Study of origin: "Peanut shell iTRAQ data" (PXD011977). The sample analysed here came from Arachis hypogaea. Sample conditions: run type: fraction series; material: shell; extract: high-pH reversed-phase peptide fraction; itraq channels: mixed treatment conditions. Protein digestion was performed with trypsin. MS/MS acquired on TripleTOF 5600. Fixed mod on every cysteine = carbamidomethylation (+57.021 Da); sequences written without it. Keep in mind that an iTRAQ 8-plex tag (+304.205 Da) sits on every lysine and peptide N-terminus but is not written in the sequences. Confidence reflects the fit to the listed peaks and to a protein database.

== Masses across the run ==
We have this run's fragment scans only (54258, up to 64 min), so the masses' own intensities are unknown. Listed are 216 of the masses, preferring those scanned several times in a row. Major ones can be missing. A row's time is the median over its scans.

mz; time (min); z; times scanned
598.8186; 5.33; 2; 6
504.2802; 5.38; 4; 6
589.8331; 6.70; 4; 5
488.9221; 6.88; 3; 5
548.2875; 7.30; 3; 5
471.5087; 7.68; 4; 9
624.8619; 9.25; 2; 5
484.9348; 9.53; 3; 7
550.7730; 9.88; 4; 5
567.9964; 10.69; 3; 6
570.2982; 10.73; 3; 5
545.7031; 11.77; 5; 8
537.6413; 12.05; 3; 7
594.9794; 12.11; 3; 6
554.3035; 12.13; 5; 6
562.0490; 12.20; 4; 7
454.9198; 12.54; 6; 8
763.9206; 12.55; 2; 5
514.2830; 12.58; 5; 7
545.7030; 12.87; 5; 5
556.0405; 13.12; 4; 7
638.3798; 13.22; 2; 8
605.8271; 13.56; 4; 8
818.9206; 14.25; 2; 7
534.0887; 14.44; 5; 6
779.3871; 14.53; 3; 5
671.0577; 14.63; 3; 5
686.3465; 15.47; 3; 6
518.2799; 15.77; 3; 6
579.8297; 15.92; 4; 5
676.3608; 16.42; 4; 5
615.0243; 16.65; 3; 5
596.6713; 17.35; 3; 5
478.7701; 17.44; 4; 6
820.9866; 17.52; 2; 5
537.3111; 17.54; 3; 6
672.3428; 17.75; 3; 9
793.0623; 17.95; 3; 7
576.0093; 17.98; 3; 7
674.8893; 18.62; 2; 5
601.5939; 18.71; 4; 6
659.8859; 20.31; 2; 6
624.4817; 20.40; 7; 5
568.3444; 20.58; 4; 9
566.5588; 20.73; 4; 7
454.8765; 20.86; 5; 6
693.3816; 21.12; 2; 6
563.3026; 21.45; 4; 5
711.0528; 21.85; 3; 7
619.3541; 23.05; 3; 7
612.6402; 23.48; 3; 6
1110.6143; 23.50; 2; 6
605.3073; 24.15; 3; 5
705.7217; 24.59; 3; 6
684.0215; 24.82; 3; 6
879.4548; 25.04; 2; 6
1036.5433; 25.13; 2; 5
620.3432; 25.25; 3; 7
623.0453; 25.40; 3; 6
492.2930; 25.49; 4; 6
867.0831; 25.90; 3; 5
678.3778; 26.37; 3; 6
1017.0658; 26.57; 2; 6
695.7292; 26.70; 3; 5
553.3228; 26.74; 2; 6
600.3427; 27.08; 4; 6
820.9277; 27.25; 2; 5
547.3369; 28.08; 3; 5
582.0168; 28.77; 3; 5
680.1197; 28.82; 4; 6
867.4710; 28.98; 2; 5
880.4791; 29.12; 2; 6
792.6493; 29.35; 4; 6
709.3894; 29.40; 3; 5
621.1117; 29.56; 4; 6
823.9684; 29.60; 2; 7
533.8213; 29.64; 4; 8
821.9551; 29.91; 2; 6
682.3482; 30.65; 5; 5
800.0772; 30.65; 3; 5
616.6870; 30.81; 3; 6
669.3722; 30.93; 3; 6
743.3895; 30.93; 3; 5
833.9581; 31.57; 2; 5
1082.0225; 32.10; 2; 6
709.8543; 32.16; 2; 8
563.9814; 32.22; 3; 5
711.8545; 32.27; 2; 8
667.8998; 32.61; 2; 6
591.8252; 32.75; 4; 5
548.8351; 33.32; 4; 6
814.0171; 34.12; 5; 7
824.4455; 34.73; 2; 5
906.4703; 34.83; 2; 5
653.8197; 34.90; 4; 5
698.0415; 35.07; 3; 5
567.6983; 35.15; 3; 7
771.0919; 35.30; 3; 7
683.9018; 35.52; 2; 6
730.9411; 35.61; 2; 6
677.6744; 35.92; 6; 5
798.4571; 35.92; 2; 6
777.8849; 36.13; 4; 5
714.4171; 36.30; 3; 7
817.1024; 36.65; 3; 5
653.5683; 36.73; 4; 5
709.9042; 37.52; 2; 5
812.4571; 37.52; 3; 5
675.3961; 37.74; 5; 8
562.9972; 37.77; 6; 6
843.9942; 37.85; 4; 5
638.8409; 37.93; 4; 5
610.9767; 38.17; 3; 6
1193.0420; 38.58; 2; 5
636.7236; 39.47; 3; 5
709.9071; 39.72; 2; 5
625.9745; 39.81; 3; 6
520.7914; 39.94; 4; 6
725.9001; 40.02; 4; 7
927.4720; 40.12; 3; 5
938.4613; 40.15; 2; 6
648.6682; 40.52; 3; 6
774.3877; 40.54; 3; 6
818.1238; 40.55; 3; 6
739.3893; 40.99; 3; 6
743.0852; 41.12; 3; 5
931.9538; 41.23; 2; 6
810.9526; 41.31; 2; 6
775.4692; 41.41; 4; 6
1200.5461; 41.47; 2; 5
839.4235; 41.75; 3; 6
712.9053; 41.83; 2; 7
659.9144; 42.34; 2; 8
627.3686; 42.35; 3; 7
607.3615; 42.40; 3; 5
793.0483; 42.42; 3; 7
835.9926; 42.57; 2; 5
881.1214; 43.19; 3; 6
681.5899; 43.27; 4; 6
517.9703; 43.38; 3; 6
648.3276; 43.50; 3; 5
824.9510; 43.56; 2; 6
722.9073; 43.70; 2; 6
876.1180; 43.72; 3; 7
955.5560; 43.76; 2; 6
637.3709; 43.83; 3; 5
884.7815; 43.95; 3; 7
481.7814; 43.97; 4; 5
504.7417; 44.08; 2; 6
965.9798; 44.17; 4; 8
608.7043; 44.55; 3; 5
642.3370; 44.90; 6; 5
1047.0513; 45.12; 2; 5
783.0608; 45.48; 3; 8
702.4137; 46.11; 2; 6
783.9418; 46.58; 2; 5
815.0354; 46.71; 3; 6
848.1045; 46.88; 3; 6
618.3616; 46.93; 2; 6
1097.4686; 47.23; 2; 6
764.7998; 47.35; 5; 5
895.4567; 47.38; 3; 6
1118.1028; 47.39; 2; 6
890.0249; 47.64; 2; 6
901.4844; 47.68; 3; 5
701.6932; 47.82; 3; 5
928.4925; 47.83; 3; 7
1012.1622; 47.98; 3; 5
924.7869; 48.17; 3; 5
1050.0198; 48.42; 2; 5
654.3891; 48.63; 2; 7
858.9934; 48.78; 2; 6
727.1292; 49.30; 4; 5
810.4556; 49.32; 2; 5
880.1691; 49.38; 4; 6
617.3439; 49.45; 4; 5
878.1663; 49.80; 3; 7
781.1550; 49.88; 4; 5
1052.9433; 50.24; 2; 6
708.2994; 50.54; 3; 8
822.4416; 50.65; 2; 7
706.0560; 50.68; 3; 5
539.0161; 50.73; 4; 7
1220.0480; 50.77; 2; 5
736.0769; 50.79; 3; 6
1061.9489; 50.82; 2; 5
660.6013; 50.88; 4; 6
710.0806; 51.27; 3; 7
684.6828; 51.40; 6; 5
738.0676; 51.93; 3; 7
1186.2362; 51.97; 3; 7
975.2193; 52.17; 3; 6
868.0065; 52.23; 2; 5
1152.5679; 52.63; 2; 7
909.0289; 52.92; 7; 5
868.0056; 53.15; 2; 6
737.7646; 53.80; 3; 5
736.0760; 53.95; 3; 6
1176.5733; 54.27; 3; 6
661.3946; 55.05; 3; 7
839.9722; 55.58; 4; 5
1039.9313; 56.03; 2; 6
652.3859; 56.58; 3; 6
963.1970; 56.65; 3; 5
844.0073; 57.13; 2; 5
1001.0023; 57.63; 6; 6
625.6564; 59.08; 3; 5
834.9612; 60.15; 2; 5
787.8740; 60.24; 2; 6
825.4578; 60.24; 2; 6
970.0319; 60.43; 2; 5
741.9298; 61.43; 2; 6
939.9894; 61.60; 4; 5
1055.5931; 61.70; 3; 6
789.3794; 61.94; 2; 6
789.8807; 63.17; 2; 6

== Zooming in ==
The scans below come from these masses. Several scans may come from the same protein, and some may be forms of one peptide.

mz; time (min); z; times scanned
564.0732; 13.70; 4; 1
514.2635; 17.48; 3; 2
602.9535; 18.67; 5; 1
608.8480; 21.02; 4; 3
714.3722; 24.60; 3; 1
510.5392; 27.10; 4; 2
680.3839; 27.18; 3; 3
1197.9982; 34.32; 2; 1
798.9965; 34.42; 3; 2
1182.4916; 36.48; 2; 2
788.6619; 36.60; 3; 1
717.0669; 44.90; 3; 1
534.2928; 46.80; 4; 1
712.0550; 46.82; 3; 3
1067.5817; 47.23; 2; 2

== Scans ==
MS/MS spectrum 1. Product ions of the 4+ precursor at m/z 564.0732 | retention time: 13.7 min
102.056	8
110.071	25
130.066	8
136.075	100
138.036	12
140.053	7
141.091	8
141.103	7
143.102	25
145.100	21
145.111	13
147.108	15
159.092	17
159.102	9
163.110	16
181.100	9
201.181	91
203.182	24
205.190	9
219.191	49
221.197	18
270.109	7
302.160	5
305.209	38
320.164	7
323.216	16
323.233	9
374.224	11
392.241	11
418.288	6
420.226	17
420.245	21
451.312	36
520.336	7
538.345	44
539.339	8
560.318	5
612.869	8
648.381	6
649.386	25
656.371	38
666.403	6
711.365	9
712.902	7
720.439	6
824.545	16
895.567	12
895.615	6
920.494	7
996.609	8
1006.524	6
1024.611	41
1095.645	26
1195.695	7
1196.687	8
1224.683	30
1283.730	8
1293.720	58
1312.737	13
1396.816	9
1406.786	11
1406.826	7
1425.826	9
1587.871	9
Assignments: y1 451.312; y2 538.345; y3 666.403; b1 392.241; b2 824.545; b3 895.567; b4 1024.611; b5 1095.645; b6 1224.683; b7++ 656.371; b8++ 712.902; b9 1587.871; y2-H2O 520.336; y3-H2O 648.381; y3-NH3 649.386; b7-H2O 1293.720; b8-H2O 1406.826; Imm-Y 136.075; whole tag 305.209
Plausible peptides:
1. SKAEAESLYQSK (prob. 0.99)

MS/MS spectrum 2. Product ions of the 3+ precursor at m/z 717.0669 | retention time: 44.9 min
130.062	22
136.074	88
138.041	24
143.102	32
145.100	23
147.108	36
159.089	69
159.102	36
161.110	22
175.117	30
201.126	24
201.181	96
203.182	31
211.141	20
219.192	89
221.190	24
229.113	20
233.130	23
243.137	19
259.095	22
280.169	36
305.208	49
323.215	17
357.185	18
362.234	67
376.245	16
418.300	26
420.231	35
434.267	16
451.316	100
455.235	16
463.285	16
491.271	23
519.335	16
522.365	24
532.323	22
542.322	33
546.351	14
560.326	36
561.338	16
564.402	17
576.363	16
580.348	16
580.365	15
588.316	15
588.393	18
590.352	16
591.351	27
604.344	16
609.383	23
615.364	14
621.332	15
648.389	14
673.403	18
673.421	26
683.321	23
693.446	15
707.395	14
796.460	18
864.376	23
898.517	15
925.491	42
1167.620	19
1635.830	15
Assignments: y1 451.316; b2 519.335; b4 796.460; b5 925.491; b7 1167.620; Imm-Y 136.074
Plausible peptides:
1. TLYNELEVVEGM(ox)K (prob. 0.85)

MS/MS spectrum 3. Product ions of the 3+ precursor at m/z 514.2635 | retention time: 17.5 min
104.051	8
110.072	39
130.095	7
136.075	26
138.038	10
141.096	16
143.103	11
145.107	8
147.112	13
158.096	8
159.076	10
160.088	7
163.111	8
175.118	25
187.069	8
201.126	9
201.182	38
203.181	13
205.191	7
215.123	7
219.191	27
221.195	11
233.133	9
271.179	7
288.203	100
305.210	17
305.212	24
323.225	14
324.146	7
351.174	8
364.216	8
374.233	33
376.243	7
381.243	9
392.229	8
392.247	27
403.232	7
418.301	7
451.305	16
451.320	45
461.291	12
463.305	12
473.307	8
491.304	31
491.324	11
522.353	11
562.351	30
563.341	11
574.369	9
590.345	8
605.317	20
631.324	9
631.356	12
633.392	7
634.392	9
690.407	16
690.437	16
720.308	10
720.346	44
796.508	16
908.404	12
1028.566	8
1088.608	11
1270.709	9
Assignments: y1 175.118; y2 288.203; y3 403.232; y5 605.317; y6 720.346; y8 908.404; b1 392.247; b2 491.304; b3 562.351; b4 633.392; b5 690.407; y1-NH3 158.096; y2-NH3 271.179; b2-H2O 473.307; Imm-M 104.051; whole tag 305.212
Plausible peptides:
1. SVAAGMN(deam)AMDLR (prob. 0.99)

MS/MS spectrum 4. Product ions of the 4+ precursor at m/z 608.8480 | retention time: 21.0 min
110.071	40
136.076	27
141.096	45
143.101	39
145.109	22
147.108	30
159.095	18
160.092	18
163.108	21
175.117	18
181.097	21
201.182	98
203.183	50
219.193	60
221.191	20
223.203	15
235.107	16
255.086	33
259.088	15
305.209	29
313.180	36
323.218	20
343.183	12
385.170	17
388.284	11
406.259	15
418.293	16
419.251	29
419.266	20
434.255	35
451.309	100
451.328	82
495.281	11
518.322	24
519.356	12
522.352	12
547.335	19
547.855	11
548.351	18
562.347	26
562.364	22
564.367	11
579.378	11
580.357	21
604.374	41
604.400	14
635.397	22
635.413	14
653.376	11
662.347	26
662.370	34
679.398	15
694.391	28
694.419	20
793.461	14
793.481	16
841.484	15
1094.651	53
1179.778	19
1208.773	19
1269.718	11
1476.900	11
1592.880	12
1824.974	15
Assignments: y2 579.378; y3 694.391; y4 841.484; b1 434.255; b2 547.335; b3 662.370; b4 1094.651; b5++ 604.374; b8 1476.900; y2-NH3 562.347; b7-H2O++ 694.419; a1 406.259
Plausible peptides:
1. ELDKLPTAN(deam)FDQK (prob. 0.75)
2. ELDKLPTANFDQK via the M+1 peak (prob. 0.20)

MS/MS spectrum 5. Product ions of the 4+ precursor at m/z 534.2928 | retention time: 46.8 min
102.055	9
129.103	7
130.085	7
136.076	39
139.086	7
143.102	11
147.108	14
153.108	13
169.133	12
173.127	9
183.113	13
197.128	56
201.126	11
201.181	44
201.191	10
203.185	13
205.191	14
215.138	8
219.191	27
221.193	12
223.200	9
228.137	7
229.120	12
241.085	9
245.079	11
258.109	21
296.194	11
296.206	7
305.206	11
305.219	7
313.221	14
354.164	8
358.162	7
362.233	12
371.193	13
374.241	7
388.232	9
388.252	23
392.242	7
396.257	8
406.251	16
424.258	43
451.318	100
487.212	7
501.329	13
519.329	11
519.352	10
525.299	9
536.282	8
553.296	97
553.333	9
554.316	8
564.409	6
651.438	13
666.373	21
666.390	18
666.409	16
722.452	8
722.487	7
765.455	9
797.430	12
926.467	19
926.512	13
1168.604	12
Assignments: y1 451.318; b2 519.352; b4 797.430; b5 926.467; b7 1168.604; b2-H2O 501.329; Imm-E 102.055; Imm-Y 136.076
Plausible peptides:
1. TLYN(deam)ELEVVEGMK (prob. 0.50)

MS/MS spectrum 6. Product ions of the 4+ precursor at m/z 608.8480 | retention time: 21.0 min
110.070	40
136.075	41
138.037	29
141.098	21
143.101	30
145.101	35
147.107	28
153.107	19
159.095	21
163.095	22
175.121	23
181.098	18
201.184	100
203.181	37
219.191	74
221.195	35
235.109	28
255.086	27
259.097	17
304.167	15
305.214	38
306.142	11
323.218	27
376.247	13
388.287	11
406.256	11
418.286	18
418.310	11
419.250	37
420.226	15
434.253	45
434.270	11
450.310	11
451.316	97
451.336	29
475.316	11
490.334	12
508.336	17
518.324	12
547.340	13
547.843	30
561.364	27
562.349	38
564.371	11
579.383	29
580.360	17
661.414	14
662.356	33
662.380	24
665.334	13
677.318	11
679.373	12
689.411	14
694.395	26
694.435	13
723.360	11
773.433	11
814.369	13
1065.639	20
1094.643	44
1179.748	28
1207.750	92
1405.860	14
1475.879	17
Assignments: y1 451.316; y2 579.383; y3 694.395; b1 434.253; b2 547.340; b3 662.356; b4++ 547.843; b5 1207.750; b7 1405.860; y2-H2O 561.364; y2-NH3 562.349; b7-H2O++ 694.435; a1 406.256; a5 1179.748; internal LDK 661.414; whole tag 305.214
Plausible peptides:
1. ELDKLPTAN(deam)FDQK (prob. 0.75)
2. ELDKLPTANFDQK via the M+1 peak (prob. 0.15)

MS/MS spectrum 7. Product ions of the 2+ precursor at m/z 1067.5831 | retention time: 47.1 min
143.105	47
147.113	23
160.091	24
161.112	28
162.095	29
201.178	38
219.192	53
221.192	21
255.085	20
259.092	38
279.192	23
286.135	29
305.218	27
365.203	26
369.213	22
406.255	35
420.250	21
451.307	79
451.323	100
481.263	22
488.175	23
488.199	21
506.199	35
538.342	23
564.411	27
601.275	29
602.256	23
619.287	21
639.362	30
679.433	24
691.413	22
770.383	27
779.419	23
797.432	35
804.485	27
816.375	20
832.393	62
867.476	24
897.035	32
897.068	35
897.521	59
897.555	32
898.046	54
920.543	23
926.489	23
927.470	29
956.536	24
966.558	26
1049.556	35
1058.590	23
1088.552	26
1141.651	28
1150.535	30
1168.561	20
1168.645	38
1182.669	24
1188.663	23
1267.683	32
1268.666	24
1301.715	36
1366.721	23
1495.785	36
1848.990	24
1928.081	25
Assignments: y1 451.323; y5 867.476; y6 966.558; b1 406.255; b4 797.432; b5 926.489; b8 1267.683; b9 1366.721; b10 1495.785; b4-H2O 779.419; parent-H2O++ 1058.590
Plausible peptides:
1. TLYN(deam)ELEVVEGMK (prob. 0.95)

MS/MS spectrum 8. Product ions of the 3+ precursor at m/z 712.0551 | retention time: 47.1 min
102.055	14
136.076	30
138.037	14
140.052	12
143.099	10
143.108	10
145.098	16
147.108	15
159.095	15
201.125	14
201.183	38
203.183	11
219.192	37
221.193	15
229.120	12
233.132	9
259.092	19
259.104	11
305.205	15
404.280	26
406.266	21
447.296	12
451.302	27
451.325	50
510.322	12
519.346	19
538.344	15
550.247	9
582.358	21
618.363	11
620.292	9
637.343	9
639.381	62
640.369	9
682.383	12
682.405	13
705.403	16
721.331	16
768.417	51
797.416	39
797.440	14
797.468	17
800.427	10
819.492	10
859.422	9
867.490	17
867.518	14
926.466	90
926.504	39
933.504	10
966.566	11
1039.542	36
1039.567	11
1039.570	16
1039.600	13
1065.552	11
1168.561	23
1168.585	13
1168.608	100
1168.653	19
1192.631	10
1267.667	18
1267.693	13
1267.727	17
The same neutral mass as scan 7, at another charge and at about the same time. Recurring here: that scan's b1, b4, b8, y1, y5 and y6.
Assignments: y1 451.325; y2 582.358; y3 639.381; y4 768.417; y5 867.490; y6 966.566; b1 406.266; b2 519.346; b3 682.405; b4 797.440; b5 926.466; b6 1039.567; b7 1168.608; b8 1267.667; internal EV-CO 201.125; internal EV 229.120; Imm-E 102.055; Imm-Y 136.076
Plausible peptides:
1. TLYN(deam)ELEVVEGMK (prob. 0.99)

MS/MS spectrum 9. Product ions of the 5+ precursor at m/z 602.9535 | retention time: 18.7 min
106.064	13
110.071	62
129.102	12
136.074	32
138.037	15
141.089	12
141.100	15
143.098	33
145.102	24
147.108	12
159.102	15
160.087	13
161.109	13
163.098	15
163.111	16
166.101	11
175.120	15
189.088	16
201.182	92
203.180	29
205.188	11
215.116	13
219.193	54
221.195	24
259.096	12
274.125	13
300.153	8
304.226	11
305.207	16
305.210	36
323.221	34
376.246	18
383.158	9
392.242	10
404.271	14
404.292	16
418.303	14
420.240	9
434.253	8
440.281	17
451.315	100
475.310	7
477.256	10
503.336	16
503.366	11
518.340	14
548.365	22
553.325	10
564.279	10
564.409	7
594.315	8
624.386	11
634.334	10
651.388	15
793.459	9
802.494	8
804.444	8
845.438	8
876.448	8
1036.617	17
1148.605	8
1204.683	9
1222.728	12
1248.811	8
Assignments: -
Plausible peptides: no confident match

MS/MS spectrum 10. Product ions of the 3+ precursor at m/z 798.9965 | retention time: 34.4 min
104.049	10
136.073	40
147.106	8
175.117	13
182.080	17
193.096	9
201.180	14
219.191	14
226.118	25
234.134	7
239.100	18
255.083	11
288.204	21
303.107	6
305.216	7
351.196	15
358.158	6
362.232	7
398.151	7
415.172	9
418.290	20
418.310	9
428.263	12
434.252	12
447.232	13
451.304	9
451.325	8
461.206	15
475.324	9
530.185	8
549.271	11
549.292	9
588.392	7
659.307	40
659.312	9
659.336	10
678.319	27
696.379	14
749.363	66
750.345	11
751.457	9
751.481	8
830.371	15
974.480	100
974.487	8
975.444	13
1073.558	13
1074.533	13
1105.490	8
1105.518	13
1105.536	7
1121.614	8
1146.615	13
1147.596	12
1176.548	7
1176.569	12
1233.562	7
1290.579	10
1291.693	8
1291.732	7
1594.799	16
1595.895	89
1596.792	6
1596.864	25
Assignments: y1 182.080; y2 239.100; b1 434.252; b2 549.292; b3 678.319; b4 749.363; b6 974.480; b7 1105.518; b8 1176.548; b9 1233.562; b10 1290.579; Imm-Y 136.073
Plausible peptides:
1. EDEAPQMAGGMGGMGGMGGMGY (prob. 0.99)

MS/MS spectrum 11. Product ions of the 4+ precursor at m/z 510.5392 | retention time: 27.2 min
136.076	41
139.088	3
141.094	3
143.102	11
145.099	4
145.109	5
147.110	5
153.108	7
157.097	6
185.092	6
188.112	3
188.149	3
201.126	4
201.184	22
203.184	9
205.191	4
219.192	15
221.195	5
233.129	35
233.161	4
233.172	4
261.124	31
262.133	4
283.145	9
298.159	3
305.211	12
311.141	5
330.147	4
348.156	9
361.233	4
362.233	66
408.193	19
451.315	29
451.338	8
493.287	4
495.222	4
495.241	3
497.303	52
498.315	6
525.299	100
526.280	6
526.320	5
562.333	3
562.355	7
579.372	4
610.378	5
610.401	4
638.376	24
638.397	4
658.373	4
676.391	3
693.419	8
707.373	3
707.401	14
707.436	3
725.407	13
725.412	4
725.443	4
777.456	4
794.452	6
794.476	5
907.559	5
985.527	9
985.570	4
Assignments: y1 451.315; y2 579.372; y3 693.419; y4 794.476; y5 907.559; b1 362.233; b2 525.299; b3 638.376; b4 725.412; b6 985.527; y2-NH3 562.355; y3-NH3 676.391; y4-NH3 777.456; b4-H2O 707.401; a2 497.303; a3 610.378; internal SP-CO 157.097; internal SP 185.092; internal PY-CO 233.129; internal PY 261.124; internal YF-CO 283.145; internal YF 311.141; internal SPY 348.156; internal PYF 408.193; internal SPYF 495.222; Imm-Y 136.076; whole tag 305.211
Plausible peptides:
1. GYISPYFITNQK (prob. 0.99)

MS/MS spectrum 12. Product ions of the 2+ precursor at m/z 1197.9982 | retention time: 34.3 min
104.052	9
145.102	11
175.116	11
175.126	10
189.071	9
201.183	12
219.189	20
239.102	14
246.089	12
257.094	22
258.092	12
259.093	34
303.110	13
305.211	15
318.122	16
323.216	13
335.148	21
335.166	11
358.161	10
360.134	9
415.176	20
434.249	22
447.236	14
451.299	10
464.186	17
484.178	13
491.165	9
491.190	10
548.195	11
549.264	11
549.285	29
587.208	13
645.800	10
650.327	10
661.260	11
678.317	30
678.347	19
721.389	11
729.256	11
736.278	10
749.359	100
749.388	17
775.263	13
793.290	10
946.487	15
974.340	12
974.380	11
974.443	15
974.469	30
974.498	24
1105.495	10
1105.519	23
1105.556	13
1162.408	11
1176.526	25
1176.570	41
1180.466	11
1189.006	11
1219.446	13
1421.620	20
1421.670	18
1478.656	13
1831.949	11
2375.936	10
The same neutral mass as scan 10, at another charge and at about the same time. The peaks in common include scan 10's b1, b2, b3, b4, b6, b7, b8 and y2.
Assignments: y2 239.102; y5 484.178; y8 729.256; y11 974.340; y13 1162.408; y14 1219.446; b1 434.249; b2 549.285; b3 678.317; b4 749.359; b6 974.469; b7 1105.519; b8 1176.570; b11 1421.620; b12 1478.656; a3 650.327; parent-H2O++ 1189.006; internal GGM 246.089; internal GGMG 303.110; Imm-M 104.052; whole tag 305.211
Plausible peptides:
1. EDEAPQMAGGMGGMGGMGGMGY (prob. 0.99)

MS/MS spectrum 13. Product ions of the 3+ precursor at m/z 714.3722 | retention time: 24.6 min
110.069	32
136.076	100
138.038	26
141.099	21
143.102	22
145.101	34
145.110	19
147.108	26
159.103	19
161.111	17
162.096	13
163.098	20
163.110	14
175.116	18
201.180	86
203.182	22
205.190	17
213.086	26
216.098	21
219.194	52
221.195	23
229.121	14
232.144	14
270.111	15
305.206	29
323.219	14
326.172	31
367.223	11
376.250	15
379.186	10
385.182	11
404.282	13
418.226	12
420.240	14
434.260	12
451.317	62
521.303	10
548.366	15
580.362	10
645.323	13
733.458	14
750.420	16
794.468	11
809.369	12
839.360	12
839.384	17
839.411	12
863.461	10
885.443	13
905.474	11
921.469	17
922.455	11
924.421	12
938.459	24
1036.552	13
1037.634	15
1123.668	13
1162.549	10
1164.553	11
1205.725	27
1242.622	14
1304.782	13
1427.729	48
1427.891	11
Assignments: y1 451.317; y2 580.362; y4 794.468; b5 839.384; b6 938.459; Imm-Y 136.076
Plausible peptides:
1. TCGSEVYVFDVEK (prob. 0.90)

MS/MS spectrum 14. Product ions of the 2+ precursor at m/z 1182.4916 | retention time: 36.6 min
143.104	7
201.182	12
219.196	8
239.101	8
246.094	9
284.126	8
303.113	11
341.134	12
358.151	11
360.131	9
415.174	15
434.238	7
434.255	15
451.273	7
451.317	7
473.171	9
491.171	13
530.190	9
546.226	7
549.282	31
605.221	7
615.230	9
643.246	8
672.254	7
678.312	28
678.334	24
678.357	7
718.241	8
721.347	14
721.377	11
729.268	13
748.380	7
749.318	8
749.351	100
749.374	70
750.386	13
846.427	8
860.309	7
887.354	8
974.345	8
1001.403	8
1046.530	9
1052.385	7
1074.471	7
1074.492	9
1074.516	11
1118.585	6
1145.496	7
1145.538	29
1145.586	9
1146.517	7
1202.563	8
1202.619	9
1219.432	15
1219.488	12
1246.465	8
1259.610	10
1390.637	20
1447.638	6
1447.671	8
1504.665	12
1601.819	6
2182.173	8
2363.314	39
Assignments: y2 239.101; y6 615.230; y7 672.254; y8 729.268; y9 860.309; y11 974.345; y14 1219.432; b1 434.255; b2 549.282; b3 678.334; b4 749.351; b5 846.427; b7 1074.516; b8 1145.538; b9 1202.563; b10 1259.610; b11 1390.637; b12 1447.638; b13 1504.665; internal GGMG 303.113
Plausible peptides:
1. EDEAPPMAGGMGGMGGMGGMGY (prob. 0.99)

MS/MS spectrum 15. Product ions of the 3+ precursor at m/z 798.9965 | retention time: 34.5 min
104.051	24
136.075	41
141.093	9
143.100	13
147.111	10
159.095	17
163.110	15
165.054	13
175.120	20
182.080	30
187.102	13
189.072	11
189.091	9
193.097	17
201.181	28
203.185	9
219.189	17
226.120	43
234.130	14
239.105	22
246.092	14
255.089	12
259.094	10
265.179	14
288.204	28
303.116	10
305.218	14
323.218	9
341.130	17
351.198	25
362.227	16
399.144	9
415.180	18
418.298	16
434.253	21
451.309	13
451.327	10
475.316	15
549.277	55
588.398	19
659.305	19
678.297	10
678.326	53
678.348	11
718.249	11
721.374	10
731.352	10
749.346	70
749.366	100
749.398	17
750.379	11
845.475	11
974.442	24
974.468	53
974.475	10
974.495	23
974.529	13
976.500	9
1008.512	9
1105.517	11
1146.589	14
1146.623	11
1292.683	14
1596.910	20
The same precursor as scan 10 and at about the same time. Shared peaks include scan 10's b1, b3, b4, b6, b7, y1 and y2.
Assignments: y1 182.080; y2 239.105; b1 434.253; b2 549.277; b3 678.326; b4 749.366; b6 974.475; b7 1105.517; b4-H2O 731.352; internal GGM 246.092; Imm-M 104.051; Imm-Y 136.075
Plausible peptides:
1. EDEAPQMAGGMGGMGGMGGMGY (prob. 0.90)

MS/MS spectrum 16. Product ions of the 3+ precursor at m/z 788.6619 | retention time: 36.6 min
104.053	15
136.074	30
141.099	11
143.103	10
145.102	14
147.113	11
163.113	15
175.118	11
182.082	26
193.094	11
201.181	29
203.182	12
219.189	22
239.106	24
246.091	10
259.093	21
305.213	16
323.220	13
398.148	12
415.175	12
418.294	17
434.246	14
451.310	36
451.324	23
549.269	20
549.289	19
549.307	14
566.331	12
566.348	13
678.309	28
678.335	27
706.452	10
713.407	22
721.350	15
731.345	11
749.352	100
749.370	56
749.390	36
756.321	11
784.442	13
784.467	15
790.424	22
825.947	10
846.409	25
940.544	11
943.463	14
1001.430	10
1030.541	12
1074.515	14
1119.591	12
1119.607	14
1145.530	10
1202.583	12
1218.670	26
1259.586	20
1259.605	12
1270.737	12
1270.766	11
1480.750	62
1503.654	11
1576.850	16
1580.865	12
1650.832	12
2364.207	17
Same neutral mass as scan 14, in a different charge state and at about the same time. Shared peaks include that scan's b2, b3, b5, b7, b8, b9, b10 and y2.
Assignments: y1 182.082; y2 239.106; b2 549.289; b3 678.335; b4 749.370; b5 846.409; b6 943.463; b7 1074.515; b8 1145.530; b9 1202.583; b10 1259.586; b4-H2O 731.345; internal GGM 246.091; Imm-M 104.053; Imm-Y 136.074; whole tag 305.213
Plausible peptides:
1. EDEAPPMAGGMGGMGGMGGMGY (prob. 0.99)

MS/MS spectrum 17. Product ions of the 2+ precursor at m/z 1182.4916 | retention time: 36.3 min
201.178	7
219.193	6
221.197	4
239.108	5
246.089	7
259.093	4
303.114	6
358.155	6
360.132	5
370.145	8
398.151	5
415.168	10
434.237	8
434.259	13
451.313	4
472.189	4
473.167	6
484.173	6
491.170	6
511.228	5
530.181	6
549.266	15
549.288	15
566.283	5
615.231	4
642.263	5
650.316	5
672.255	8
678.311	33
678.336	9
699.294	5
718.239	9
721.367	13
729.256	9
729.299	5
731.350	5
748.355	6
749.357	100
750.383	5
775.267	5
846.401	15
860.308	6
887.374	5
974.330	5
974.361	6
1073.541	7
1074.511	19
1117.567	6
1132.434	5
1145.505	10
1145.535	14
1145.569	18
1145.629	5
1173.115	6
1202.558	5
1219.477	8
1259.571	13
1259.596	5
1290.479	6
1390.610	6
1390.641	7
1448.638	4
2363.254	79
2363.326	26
The same precursor as scan 14 and at about the same time. The peaks in common include that scan's b10, b11, y2, y6, y7, y8, y9 and y11.
Assignments: y2 239.108; y3 370.145; y6 615.231; y7 672.255; y8 729.256; y9 860.308; y11 974.361; y15 1290.479; b1 434.259; b2 549.288; b3 678.336; b4 749.357; b5 846.401; b7 1074.511; b8 1145.535; b9 1202.558; b10 1259.596; b11 1390.641; b4-H2O 731.350; a4 721.367; internal GGMG 303.114
Plausible peptides:
1. EDEAPPMAGGMGGMGGMGGMGY (prob. 0.99)

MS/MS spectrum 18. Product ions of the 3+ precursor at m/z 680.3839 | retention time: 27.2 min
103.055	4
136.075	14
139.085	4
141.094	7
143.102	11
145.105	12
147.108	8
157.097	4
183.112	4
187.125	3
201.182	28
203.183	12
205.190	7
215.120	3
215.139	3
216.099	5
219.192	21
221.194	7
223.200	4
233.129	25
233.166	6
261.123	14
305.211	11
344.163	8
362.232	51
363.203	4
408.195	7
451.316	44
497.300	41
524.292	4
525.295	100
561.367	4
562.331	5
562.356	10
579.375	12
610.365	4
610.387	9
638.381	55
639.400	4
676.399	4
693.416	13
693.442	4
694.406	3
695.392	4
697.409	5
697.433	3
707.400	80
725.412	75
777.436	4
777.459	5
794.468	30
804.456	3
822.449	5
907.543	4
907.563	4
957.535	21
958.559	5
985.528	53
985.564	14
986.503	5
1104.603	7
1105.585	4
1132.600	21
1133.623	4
Same neutral mass as scan 11, in a different charge state and at about the same time. The peaks in common include that scan's b3, b4, b6, y1, y2, y3, y4 and y5.
Assignments: y1 451.316; y2 579.375; y3 693.416; y4 794.468; y5 907.543; b1 362.232; b2 525.295; b3 638.381; b4 725.412; b6 985.528; b7 1132.600; y2-H2O 561.367; y2-NH3 562.356; y3-NH3 676.399; y4-NH3 777.436; b4-H2O 707.400; b5-H2O 804.456; a2 497.300; a3 610.387; a6 957.535; a7 1104.603; internal IT 215.139; internal TN 216.099; internal PY-CO 233.129; internal PY 261.123; Imm-Y 136.075; whole tag 305.211
Plausible peptides:
1. GYISPYFITNQK (prob. 0.99)

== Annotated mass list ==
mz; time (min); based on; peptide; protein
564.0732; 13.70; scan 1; SKAEAESLYQSK; KRT1 of Homo sapiens (or a close relative), a contaminant
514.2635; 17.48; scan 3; SVAAGMN(deam)AMDLR; Chaperonin CPN60-2 (A0A444XRR8)
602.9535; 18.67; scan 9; no label; -
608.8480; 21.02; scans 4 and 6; ELDKLPTAN(deam)FDQK (uncertain); Chaperonin CPN60-2 (A0A444XRR8)
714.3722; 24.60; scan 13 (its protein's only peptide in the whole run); TCGSEVYVFDVEK; HMA domain-containing protein (A0A445E352) (rests on one peptide)
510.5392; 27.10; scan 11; GYISPYFITNQK; Chaperonin CPN60-2 (A0A444XRR8)
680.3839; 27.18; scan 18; GYISPYFITNQK; Chaperonin CPN60-2 (A0A444XRR8)
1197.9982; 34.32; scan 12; EDEAPQMAGGMGGMGGMGGMGY; Chaperonin CPN60-2 (A0A444XRR8)
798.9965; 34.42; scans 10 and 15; EDEAPQMAGGMGGMGGMGGMGY; Chaperonin CPN60-2 (A0A444XRR8)
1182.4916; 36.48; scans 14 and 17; EDEAPPMAGGMGGMGGMGGMGY; a variant or close relative of Chaperonin CPN60-2 (A0A444XRR8)
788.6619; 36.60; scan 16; EDEAPPMAGGMGGMGGMGGMGY; a variant or close relative of Chaperonin CPN60-2 (A0A444XRR8)
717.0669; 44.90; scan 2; TLYNELEVVEGM(ox)K; Chaperonin CPN60-2 (A0A444XRR8)
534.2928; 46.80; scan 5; TLYN(deam)ELEVVEGMK (only a guess); Chaperonin CPN60-2 (A0A444XRR8), if the peptide is right
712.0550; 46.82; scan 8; TLYN(deam)ELEVVEGMK; Chaperonin CPN60-2 (A0A444XRR8)
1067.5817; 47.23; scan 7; TLYN(deam)ELEVVEGMK; Chaperonin CPN60-2 (A0A444XRR8)

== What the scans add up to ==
- Scans 2, 3, 4, 6, 7, 8, 10, 11, 12, 14, 15, 16, 17 and 18: 6 peptides of Chaperonin CPN60-2 (Ahy_B09g098393, A0A444XRR8) or of its close relatives. Scan 5 may belong here too.